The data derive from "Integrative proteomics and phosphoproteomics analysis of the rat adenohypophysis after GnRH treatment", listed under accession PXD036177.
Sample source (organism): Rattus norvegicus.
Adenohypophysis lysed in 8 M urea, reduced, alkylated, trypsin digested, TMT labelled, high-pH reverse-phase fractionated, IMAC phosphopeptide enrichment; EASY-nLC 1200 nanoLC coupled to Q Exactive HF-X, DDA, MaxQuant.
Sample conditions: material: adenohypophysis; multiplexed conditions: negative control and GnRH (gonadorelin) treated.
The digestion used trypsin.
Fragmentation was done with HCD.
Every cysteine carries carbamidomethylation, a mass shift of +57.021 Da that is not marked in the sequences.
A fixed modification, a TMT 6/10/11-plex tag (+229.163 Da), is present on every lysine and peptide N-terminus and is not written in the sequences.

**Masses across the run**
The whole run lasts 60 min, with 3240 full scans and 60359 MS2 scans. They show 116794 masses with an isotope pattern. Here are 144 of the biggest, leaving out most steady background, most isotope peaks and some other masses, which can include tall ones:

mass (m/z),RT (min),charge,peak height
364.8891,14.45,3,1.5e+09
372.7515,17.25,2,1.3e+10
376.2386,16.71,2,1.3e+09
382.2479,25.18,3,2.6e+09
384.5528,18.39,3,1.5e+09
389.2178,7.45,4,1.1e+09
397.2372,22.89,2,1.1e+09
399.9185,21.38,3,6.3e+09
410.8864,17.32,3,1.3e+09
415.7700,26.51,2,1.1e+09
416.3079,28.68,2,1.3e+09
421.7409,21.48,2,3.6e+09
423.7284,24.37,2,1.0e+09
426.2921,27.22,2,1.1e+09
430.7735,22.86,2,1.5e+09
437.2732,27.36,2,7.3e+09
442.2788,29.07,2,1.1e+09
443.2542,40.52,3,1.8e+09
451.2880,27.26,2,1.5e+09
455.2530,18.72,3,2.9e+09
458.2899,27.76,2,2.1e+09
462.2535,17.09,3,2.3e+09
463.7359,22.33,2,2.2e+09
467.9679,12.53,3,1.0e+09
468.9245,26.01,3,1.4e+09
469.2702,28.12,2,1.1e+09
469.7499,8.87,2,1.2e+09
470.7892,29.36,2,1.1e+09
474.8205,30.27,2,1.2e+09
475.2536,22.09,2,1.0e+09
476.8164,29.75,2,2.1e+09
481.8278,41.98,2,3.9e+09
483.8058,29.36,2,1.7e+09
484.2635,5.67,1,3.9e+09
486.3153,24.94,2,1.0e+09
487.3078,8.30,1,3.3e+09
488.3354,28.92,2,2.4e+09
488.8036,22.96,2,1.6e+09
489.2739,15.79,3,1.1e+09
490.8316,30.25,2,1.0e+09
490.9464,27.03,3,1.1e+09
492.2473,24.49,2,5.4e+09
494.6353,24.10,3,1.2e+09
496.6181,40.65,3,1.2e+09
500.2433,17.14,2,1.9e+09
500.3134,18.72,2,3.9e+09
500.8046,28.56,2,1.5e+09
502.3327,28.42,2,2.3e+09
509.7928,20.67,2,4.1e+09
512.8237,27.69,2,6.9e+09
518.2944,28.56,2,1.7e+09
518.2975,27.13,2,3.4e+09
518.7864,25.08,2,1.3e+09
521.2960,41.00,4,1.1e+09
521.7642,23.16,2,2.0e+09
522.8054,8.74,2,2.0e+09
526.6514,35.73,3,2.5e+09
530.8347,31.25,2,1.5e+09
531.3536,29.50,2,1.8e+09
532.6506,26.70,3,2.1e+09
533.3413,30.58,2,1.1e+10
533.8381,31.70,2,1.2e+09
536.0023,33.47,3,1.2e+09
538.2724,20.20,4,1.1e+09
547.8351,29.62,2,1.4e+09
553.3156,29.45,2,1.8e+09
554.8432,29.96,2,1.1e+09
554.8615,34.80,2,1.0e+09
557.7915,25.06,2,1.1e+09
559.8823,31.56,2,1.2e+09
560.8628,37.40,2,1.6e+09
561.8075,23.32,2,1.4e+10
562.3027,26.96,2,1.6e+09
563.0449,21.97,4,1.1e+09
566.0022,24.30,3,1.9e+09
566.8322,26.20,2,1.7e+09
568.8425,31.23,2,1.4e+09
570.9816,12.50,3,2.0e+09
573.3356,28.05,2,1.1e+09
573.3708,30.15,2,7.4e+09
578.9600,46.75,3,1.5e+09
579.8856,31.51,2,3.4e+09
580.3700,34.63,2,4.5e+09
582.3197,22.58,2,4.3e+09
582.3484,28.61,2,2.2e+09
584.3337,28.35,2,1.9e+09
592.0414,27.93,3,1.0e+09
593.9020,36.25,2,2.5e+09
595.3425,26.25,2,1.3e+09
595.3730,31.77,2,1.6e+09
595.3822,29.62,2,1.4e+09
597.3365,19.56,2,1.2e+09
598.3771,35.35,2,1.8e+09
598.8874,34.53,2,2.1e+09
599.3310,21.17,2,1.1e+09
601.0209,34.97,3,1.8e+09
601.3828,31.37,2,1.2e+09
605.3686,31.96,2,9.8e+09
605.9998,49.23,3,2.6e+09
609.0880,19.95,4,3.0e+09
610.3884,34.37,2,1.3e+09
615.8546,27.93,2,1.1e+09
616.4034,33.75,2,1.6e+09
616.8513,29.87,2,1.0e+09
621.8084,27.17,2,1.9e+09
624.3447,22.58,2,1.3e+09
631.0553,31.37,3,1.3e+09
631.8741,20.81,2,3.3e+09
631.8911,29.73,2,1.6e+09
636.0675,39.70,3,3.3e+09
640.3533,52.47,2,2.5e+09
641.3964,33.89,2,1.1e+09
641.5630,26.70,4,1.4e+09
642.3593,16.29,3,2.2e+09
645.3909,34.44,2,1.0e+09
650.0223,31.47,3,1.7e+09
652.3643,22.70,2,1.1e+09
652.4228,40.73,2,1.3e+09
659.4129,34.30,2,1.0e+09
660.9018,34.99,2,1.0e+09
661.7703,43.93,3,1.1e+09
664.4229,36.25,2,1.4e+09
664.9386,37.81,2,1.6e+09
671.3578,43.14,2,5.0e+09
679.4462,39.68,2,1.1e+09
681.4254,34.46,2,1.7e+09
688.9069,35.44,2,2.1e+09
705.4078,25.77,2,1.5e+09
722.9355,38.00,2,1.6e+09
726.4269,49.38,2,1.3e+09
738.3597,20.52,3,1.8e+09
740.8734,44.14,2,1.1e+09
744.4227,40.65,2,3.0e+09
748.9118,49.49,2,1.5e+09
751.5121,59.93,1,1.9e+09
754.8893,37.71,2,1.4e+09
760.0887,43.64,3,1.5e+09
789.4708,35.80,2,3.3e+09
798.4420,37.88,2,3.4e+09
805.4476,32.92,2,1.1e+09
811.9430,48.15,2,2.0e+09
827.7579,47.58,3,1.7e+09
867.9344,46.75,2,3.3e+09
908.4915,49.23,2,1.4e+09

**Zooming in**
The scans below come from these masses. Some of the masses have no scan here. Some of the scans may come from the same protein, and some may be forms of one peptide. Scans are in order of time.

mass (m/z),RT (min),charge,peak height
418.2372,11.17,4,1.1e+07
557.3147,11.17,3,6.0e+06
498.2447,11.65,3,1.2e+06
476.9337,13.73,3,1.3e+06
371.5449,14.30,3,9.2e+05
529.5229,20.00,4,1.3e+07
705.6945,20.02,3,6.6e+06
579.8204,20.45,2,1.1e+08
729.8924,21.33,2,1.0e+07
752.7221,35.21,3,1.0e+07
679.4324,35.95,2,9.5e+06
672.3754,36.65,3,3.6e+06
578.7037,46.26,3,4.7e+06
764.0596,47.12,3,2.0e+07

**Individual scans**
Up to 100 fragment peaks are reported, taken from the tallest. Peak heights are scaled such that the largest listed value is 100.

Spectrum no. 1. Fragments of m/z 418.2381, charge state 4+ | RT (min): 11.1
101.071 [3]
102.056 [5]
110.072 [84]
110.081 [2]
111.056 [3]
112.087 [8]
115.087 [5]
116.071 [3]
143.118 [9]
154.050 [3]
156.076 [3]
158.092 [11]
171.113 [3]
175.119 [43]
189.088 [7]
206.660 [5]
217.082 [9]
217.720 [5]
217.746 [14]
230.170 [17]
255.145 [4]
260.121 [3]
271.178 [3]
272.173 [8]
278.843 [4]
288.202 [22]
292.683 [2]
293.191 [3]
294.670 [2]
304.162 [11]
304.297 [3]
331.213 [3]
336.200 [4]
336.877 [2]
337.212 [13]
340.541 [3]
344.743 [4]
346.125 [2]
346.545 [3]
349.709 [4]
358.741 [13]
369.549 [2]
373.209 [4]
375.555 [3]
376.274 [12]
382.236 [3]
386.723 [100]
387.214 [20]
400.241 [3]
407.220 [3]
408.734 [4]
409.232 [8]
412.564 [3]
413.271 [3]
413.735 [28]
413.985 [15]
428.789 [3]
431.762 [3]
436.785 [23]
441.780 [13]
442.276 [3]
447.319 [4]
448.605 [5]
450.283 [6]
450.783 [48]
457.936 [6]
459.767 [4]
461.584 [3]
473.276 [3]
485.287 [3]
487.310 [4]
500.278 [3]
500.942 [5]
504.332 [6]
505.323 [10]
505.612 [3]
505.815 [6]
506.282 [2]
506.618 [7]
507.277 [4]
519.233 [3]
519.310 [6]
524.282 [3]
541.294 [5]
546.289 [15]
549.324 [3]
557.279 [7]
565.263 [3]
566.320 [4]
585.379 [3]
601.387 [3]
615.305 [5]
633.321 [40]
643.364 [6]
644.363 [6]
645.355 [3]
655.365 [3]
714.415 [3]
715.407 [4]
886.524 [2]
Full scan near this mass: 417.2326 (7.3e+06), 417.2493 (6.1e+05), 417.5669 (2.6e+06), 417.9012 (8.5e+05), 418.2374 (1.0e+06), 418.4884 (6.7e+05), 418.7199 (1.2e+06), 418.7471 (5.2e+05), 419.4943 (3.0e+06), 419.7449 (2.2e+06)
Identified fragments:
ion	m/z
y1	175.12
y2	288.20
y4	546.29
y5	633.32
b2²⁺	358.74
b4²⁺	450.78
b5²⁺	519.31
b5³⁺	346.55
b6³⁺	375.56
b8³⁺	461.58
y1-NH3	158.09
y2-NH3	271.18
y5-H2O	615.31
b4-H2O²⁺	441.78
precursor-H2O⁴⁺	413.74
precursor-NH3⁴⁺	413.99
internal SE-CO	189.09
internal SE	217.08
internal SEE	346.13
Imm-E	102.06
Imm-H	110.07
Imm-R-NH3	112.09
tag ion	230.17
Likeliest peptide: EKPSHSEEIR [0.95]

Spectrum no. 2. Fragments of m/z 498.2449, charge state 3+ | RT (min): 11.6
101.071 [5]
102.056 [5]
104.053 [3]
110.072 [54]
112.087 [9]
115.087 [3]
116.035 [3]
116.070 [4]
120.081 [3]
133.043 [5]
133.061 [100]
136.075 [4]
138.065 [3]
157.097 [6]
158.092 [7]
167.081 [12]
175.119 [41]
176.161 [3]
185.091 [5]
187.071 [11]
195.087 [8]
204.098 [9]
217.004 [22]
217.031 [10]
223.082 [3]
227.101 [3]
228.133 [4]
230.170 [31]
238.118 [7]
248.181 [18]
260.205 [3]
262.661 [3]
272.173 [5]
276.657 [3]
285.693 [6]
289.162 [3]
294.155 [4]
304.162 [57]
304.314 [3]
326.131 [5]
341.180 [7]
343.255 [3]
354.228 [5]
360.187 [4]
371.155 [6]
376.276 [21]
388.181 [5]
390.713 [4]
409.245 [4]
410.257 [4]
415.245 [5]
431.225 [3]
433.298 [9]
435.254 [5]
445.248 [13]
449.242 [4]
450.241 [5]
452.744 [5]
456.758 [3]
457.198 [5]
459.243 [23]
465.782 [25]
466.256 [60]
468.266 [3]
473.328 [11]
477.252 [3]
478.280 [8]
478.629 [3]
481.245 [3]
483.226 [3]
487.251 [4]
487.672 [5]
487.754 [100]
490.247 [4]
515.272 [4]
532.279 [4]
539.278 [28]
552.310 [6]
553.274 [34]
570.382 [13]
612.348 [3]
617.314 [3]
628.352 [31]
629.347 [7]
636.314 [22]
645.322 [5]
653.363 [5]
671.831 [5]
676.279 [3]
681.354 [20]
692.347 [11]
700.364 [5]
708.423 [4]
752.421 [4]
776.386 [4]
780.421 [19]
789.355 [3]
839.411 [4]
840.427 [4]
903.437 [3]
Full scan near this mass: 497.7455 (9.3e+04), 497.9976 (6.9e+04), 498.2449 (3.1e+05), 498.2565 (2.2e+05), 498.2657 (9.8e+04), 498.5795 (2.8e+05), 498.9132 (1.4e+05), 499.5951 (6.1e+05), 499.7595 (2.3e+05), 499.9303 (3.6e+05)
Identified fragments:
ion	m/z
y1	133.06
y2	204.10
y4	388.18
b3	552.31
b3²⁺	276.66
b4	681.35
b4²⁺	341.18
b5	780.42
b5²⁺	390.71
b6²⁺	459.24
b7²⁺	487.75
b8²⁺	553.27
b10²⁺	645.32
y1-NH3	116.04
y2-NH3	187.07
y4-NH3	371.16
b6-H2O²⁺	450.24
b10-H2O²⁺	636.31
b11-H2O²⁺	671.83
a5	752.42
internal PS-CO	157.10
internal PS-H2O	167.08
internal PS	185.09
internal HG	195.09
internal VHG	294.16
internal HGM	326.13
Imm-Q	101.07
Imm-E	102.06
Imm-M	104.05
Imm-H	110.07
tag ion	230.17
Likeliest peptide: GQHEVHGMPSAN [0.99]

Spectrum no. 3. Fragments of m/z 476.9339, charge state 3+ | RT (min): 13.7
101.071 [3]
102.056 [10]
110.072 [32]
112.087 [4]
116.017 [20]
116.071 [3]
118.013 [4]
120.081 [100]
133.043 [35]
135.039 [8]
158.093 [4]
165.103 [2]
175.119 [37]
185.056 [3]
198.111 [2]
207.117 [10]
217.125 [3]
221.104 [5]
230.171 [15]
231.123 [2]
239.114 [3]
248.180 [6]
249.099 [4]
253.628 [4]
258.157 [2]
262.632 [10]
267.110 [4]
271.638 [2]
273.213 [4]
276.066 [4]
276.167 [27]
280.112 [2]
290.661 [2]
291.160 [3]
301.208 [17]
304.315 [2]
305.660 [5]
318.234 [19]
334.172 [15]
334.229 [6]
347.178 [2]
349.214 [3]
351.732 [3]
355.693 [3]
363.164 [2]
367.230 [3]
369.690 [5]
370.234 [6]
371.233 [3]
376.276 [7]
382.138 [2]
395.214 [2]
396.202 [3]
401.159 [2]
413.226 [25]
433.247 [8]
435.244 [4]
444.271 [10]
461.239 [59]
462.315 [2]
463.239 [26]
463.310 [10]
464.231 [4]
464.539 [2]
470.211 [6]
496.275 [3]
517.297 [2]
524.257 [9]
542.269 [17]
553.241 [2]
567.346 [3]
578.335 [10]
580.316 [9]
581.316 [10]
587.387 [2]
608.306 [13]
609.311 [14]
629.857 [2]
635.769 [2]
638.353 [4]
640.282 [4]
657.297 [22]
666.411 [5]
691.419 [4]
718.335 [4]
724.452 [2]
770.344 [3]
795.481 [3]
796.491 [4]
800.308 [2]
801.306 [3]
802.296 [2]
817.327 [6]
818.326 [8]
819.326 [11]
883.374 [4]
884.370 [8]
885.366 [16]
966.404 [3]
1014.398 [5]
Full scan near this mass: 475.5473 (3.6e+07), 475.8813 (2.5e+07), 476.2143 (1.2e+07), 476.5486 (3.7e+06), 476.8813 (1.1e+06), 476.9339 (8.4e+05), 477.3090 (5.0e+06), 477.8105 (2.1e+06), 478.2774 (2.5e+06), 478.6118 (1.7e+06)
Identified fragments:
ion	m/z
y1	376.28
y2	463.31
y3	578.34
y4	691.42
b2	496.28
b3²⁺	305.66
b4²⁺	334.17
b5²⁺	369.69
Imm-E	102.06
Imm-H	110.07
tag ion	230.17
Likeliest peptide: EHNGALDSK [0.85]
Probable co-eluting peptide: ACFCDEHTR [z=3] - y1 175.12, y2 276.17, y3 413.23, b2 461.24, y4 542.27, b3 608.31, y5 657.30, y6 817.33

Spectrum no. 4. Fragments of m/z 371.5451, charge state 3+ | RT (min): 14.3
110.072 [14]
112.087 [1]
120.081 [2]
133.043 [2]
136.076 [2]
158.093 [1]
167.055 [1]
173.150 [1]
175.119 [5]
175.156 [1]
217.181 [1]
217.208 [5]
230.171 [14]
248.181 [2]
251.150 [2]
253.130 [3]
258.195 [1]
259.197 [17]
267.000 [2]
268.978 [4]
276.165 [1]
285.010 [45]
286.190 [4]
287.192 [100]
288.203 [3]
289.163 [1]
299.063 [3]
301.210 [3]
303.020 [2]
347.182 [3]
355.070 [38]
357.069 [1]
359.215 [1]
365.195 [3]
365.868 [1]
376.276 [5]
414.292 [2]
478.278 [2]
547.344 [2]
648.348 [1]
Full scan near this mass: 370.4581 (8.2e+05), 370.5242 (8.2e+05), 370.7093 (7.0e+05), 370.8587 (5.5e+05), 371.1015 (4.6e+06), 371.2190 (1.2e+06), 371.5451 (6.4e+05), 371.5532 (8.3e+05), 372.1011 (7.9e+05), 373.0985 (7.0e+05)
Identified fragments:
ion	m/z
y1	175.12
y2	288.20
b1	301.21
b2	414.29
y1-NH3	158.09
precursor-NH3³⁺	365.87
Imm-H	110.07
Imm-R-NH3	112.09
Imm-C(cam)	133.04
tag ion	230.17
Likeliest peptide: AICNHLR [0.90]

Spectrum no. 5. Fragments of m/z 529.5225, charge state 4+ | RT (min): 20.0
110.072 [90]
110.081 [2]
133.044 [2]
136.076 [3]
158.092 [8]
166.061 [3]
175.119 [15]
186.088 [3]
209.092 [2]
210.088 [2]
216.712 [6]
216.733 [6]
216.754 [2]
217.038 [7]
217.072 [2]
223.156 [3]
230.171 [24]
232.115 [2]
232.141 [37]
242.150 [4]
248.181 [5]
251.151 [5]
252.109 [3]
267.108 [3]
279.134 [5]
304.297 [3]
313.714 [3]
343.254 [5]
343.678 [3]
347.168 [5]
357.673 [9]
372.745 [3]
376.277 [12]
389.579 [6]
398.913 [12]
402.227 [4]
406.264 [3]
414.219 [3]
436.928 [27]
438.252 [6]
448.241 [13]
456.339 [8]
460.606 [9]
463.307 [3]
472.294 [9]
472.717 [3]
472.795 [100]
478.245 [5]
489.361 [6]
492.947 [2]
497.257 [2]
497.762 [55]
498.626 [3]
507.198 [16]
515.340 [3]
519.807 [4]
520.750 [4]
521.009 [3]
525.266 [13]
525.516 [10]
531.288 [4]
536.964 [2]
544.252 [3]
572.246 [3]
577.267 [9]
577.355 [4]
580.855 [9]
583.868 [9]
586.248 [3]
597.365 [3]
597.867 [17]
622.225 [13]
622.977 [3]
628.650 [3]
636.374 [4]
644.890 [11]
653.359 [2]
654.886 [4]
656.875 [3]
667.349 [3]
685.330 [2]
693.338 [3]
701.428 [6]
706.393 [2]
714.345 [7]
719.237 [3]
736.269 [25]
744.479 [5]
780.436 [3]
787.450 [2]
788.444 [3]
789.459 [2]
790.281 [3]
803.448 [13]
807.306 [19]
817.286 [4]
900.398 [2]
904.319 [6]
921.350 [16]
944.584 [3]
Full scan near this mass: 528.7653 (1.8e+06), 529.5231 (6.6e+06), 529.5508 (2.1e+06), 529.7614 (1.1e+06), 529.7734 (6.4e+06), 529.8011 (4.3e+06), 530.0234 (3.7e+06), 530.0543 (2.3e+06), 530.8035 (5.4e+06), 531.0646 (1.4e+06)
Identified fragments:
ion	m/z
y1	175.12
y2	232.14
y3	347.17
y4	507.20
y5	622.23
y6	736.27
y7	807.31
y8	921.35
y10²⁺	586.25
b1	343.25
b4	944.58
b4²⁺	472.80
b6²⁺	597.87
b6³⁺	398.91
b7²⁺	654.89
b7³⁺	436.93
b8³⁺	460.61
b9³⁺	498.63
b10³⁺	536.96
b12³⁺	628.65
y1-NH3	158.09
y6-NH3	719.24
y7-NH3	790.28
y8-NH3	904.32
precursor-NH3⁴⁺	525.27
internal NA	186.09
internal LH-CO	223.16
internal LH	251.15
internal HN	252.11
Imm-H	110.07
Imm-C(cam)	133.04
tag ion	230.17
precursor-NH3⁴⁺ iso1	525.52
Likeliest peptide: LKEDLHNANDCDGR [0.99]

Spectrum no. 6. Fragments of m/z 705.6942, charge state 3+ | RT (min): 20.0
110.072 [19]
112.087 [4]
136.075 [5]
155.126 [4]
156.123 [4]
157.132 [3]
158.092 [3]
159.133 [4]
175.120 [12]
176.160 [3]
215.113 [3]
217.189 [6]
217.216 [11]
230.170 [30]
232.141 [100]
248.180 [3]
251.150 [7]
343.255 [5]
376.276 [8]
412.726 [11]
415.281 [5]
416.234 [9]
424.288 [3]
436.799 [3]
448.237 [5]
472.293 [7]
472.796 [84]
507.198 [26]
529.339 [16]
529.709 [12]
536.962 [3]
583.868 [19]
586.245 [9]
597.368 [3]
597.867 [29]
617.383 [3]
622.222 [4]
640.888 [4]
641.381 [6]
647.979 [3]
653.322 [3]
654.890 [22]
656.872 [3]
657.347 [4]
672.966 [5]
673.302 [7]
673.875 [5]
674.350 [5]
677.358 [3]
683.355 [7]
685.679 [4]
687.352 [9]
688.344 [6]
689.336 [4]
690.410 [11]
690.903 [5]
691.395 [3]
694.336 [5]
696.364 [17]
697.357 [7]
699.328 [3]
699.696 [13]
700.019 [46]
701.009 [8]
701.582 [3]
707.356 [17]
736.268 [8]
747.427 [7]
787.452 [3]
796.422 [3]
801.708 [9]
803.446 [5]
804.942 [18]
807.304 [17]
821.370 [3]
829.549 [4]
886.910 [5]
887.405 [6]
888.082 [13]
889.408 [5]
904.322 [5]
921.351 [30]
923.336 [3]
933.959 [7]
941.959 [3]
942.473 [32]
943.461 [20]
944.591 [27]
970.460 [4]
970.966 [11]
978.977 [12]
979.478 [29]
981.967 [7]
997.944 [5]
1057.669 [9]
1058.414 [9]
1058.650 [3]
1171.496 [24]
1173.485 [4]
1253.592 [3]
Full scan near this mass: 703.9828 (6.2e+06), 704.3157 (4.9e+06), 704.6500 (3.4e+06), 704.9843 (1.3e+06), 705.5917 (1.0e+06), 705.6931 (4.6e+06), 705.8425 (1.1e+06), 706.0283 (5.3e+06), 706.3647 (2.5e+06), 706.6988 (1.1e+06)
Same neutral mass as scan 5, at another charge and at about the same time. The peaks in common include that scan's y1, y2, y4, y5, y6, y7, y8 and y10²⁺.
Identified fragments:
ion	m/z
y1	175.12
y2	232.14
y4	507.20
y5	622.22
y6	736.27
y7	807.30
y8	921.35
y9	1058.41
y9²⁺	529.71
y10	1171.50
y10²⁺	586.25
y13²⁺	886.91
b1	343.26
b3	829.55
b3²⁺	415.28
b4	944.59
b4²⁺	472.80
b5	1057.67
b5²⁺	529.34
b6²⁺	597.87
b7²⁺	654.89
b8²⁺	690.41
b9²⁺	747.43
b10²⁺	804.94
b12²⁺	942.47
y1-NH3	158.09
y2-NH3	215.11
y8-NH3	904.32
b10-NH3²⁺	796.42
b12-NH3²⁺	933.96
precursor-H2O³⁺	699.70
precursor-NH3³⁺	700.02
internal LH	251.15
Imm-H	110.07
Imm-R-NH3	112.09
tag ion	230.17
y13²⁺ iso1	887.41
Likeliest peptide: LKEDLHNANDCDGR [0.99]

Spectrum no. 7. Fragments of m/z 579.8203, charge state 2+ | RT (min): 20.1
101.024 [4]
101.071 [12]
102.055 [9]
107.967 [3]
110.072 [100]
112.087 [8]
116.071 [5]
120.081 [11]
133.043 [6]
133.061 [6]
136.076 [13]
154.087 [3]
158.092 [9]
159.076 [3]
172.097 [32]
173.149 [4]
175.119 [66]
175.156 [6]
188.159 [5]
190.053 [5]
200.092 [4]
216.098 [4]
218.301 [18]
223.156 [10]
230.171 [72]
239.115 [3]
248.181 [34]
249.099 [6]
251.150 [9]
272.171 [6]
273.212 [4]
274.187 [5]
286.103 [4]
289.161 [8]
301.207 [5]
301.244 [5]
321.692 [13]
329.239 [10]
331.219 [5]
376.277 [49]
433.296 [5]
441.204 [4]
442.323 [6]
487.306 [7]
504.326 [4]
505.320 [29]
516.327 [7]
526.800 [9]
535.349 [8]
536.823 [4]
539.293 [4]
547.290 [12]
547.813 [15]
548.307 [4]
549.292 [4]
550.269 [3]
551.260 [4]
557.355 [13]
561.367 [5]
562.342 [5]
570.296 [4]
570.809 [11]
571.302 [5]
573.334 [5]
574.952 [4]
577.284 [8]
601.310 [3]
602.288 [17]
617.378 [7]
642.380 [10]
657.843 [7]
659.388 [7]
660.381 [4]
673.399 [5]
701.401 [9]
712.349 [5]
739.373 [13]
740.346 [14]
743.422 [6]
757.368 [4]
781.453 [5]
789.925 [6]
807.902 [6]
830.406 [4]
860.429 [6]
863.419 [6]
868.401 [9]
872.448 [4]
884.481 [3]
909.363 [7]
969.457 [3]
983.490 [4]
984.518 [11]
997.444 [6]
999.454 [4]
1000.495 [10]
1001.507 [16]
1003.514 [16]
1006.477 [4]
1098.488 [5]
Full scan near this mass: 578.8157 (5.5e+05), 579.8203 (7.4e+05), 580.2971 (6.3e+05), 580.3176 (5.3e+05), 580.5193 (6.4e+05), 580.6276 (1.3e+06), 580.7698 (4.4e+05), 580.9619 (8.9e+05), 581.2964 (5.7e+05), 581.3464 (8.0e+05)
Identified fragments:
ion	m/z
y1	175.12
y6	602.29
y8	830.41
b1	329.24
b2	442.32
b3	557.36
b5	701.40
b8	984.52
y1-NH3	158.09
y4-NH3	441.20
a1	301.24
precursor-H2O²⁺	570.81
precursor-NH3²⁺	571.30
Imm-R-NH3	112.09
tag ion	230.17
Likeliest peptide: VIDGSPADR [0.95]

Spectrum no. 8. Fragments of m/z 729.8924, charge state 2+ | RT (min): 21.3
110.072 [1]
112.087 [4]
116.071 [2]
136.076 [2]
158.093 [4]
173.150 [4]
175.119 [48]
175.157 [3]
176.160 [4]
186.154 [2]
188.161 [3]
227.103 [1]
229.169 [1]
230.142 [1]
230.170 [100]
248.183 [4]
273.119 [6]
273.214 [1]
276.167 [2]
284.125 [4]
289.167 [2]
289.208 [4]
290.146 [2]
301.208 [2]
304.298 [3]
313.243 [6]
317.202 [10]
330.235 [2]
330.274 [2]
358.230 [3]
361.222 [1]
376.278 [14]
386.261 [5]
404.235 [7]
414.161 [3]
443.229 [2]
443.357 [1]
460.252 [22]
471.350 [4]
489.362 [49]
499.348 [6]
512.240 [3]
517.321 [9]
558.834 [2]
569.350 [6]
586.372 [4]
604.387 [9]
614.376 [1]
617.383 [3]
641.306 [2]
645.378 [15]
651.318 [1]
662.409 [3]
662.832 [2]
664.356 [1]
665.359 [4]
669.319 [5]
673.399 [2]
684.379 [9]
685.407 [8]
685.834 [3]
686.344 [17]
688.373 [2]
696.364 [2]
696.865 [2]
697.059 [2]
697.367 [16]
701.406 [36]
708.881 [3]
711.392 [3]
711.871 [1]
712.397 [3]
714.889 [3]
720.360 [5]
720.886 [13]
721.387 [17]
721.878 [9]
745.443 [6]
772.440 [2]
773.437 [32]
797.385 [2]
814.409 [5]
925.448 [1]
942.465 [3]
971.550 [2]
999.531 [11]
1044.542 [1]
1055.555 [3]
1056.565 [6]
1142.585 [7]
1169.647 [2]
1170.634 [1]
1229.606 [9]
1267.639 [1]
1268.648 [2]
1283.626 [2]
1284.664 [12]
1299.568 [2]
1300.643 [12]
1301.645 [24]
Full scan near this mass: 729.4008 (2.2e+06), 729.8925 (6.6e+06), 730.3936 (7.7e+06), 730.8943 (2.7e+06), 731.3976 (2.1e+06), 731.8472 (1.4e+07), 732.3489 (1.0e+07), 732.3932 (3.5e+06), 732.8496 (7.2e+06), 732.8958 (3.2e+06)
Identified fragments:
ion	m/z
y1	175.12
y2	290.15
y4	460.25
y6	686.34
y7	814.41
y8	942.47
y9	1055.56
y10	1142.59
b1	317.20
b2	404.24
b3	517.32
b4	645.38
b5	773.44
b7	999.53
b9	1169.65
b10	1284.66
y1-NH3	158.09
y2-NH3	273.12
y4-NH3	443.23
y6-NH3	669.32
y7-NH3	797.39
y8-NH3	925.45
b10-NH3	1267.64
a1	289.21
a4	617.38
a5	745.44
precursor-H2O²⁺	720.89
internal PEG	284.13
internal PEGID	512.24
Imm-R-NH3	112.09
tag ion	230.17
precursor-H2O²⁺ iso1	721.39
b10-NH3 iso1	1268.65
Likeliest peptide: SSLQQPEGIDR [0.99]

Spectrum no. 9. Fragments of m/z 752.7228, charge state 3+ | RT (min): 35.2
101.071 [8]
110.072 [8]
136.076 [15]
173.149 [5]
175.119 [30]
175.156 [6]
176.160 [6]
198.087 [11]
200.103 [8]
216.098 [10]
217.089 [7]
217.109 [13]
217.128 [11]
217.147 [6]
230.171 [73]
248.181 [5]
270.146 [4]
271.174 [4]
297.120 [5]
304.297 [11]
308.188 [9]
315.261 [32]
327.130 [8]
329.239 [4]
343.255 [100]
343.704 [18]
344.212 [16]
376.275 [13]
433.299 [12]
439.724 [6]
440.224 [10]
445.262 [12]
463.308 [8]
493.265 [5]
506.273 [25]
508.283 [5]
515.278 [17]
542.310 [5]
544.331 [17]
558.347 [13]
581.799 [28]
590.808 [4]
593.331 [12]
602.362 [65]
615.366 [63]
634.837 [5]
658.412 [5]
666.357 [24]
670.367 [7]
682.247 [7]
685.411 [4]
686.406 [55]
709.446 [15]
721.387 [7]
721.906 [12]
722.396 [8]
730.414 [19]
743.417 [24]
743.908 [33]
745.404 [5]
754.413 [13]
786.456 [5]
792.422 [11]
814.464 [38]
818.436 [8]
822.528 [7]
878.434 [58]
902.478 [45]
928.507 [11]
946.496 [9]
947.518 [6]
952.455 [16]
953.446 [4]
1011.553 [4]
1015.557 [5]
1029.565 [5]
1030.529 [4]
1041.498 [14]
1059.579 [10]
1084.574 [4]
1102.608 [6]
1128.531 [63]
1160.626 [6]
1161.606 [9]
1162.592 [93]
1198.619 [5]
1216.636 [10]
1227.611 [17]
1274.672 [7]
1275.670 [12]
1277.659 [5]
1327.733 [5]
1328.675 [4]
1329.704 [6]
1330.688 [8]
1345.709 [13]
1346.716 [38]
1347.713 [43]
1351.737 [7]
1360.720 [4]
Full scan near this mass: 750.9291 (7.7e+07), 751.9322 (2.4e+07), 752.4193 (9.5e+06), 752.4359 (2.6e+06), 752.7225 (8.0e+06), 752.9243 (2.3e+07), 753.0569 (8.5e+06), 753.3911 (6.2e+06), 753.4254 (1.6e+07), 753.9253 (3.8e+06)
Identified fragments:
ion	m/z
y1	175.12
y5	666.36
y7	878.43
y7²⁺	439.72
y8	1041.50
y9	1128.53
y10	1227.61
b1	329.24
b4	544.33
b5	615.37
b6	686.41
b7	814.46
b8	928.51
b9	1029.57
b9-H2O	1011.55
b11-NH3	1198.62
b12-H2O	1360.72
a6	658.41
internal SGA-H2O	198.09
internal GAA	200.10
internal SGA	216.10
internal PDN	327.13
Imm-Q	101.07
Imm-Y	136.08
tag ion	230.17
Likeliest peptide: VSGAAAQNTVSYPDNLTYR [0.99]

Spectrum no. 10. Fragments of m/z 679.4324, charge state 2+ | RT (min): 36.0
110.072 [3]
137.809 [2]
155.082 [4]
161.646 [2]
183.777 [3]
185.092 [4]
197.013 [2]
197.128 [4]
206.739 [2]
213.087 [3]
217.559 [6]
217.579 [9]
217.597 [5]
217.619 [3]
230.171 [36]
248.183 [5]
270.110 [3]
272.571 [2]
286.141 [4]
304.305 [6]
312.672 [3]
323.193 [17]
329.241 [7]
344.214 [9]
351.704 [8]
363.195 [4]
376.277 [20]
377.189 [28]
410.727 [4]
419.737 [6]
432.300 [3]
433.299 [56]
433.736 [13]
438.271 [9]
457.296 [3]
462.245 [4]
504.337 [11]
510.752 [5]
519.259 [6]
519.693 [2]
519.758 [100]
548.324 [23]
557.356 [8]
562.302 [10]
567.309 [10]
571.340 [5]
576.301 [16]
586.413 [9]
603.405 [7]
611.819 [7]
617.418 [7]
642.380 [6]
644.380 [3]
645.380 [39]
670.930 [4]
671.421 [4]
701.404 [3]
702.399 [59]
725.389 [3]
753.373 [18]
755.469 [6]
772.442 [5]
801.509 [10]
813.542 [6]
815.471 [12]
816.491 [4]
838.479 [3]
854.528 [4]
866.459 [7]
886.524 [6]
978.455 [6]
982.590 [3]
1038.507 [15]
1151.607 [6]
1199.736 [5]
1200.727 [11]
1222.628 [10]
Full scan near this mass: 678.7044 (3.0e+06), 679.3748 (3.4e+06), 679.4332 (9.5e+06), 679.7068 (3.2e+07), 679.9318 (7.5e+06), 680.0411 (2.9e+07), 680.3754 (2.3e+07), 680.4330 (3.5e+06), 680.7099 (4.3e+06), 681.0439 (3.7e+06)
Identified fragments:
ion	m/z
y1	376.28
y2	504.34
y3	603.41
b1	344.21
b2	457.30
b3	571.34
b4	642.38
b5	755.47
b6	854.53
b7	982.59
precursor-NH3²⁺	670.93
tag ion	230.17
Likeliest peptide: NLNAIVQK [0.85]
Probable co-eluting peptide: VLDSGAPIK [z=2] - y3 586.41, b4 644.38, b5 701.40, b6 772.44, y6 801.51

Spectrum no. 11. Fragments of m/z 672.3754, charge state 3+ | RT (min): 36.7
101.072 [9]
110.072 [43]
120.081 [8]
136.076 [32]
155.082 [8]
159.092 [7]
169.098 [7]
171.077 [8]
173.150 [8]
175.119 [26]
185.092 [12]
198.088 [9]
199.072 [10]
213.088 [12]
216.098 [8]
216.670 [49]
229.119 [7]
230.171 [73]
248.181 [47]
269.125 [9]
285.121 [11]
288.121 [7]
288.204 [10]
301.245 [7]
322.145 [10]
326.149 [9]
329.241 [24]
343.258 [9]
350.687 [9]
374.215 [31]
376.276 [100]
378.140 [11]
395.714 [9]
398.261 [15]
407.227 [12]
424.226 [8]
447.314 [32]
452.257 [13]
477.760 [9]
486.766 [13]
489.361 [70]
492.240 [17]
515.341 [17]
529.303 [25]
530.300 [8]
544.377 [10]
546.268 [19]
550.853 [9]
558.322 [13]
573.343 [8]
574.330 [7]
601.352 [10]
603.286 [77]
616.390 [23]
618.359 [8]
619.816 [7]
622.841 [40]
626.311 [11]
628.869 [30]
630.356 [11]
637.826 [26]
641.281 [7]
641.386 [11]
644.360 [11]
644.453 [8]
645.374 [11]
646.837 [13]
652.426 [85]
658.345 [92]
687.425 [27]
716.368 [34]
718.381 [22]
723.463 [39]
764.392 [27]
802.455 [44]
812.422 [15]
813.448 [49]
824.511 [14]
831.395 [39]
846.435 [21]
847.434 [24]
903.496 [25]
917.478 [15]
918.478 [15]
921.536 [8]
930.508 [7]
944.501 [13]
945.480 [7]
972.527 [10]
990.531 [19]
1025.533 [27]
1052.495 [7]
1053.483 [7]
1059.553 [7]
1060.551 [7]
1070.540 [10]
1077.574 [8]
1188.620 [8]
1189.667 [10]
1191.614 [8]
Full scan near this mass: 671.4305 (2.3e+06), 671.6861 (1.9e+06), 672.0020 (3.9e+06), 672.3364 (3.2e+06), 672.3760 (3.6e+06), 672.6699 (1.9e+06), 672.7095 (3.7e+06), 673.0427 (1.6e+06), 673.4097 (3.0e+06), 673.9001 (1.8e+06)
Identified fragments:
ion	m/z
y1	376.28
y2	489.36
y3	652.43
y4	723.46
y5	824.51
b3	515.34
b4	616.39
b5	687.43
b6	802.46
b7	903.50
b8	990.53
b9	1077.57
b10	1191.61
y6-NH3	921.54
b8-H2O	972.53
b9-H2O	1059.55
internal TAD	288.12
Imm-Y	136.08
tag ion	230.17
b9-H2O iso1	1060.55
Likeliest peptide: ATLTADTSSNTAYLK [0.99]
Probable co-eluting peptide: LCASGAGAAPDPAVEEIR [z=3] - y1 175.12, y2 288.20, b5 718.38, y7 813.45, b7 846.44, b8 917.48, y9 1025.53

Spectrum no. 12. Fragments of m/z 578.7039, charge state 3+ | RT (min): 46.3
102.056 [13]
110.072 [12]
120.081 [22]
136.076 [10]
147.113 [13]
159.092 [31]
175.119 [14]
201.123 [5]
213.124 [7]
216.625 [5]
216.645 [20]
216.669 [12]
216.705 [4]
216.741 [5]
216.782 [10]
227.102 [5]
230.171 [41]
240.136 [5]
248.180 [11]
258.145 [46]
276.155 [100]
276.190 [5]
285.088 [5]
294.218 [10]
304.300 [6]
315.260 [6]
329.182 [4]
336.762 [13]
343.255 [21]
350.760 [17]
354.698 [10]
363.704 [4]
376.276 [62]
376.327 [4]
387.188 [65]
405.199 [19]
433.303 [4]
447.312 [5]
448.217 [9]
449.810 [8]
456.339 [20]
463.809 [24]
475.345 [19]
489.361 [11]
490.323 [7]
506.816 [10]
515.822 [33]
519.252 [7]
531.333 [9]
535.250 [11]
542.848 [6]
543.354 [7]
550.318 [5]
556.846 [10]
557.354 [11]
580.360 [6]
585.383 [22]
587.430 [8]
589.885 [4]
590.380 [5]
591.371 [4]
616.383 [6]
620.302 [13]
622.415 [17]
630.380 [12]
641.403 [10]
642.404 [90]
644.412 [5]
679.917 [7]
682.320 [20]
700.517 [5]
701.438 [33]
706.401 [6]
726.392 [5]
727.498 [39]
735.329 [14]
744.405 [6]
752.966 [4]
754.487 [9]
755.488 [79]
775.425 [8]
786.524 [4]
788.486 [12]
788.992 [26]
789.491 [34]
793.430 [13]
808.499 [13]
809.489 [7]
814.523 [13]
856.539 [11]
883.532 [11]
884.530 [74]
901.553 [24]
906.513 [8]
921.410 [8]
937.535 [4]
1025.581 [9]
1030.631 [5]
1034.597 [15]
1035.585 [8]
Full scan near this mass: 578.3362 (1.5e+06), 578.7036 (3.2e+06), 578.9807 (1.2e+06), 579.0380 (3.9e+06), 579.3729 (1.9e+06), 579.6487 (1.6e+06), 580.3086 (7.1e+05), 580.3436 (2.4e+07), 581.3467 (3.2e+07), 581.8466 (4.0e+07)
Identified fragments:
ion	m/z
y1	376.28
y2	475.35
y3	622.42
y4	808.50
y5	937.54
y6	1034.60
b1	587.43
b1²⁺	294.22
b2	700.52
b2²⁺	350.76
b4²⁺	463.81
b5²⁺	556.85
b6²⁺	630.38
b7²⁺	679.92
Imm-E	102.06
Imm-F	120.08
Imm-W	159.09
tag ion	230.17
Likeliest peptide: KLPEWFVK [0.99]

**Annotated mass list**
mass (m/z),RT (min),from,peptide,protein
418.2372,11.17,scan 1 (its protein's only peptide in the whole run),EKPSHSEEIR,Ccpg1 (rests on one peptide)
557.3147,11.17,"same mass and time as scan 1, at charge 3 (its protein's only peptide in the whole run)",EKPSHSEEIR,Ccpg1 (rests on one peptide)
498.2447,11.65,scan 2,GQHEVHGMPSAN,Sdf2l1
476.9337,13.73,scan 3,EHNGALDSK,Srpk1
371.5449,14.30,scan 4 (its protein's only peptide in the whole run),AICNHLR,Ryr3 (rests on one peptide)
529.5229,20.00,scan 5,LKEDLHNANDCDGR,Srpk1
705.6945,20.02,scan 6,LKEDLHNANDCDGR,Srpk1
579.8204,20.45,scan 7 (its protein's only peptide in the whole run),VIDGSPADR,Magi3 (rests on one peptide)
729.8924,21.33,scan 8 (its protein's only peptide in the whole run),SSLQQPEGIDR,Pde1a (rests on one peptide)
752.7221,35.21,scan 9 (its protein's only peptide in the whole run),VSGAAAQNTVSYPDNLTYR,diacylglycerol O-acyltransferase (A6HSA4) (rests on one peptide)
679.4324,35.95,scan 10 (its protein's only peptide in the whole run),NLNAIVQK,Coro1a (rests on one peptide)
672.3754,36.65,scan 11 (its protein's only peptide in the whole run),ATLTADTSSNTAYLK,Ig-like domain-containing protein (A0A8I6A2J1) (rests on one peptide)
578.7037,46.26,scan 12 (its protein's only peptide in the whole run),KLPEWFVK,Wrn (rests on one peptide)
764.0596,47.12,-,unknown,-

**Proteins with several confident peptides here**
- Scans 3, 5 and 6: 2 peptides of SRSF protein kinase 1 (Srpk1, A0A9K3Y6Q8). These scans cover residues 376-389 and 462-470 of its 655 residues.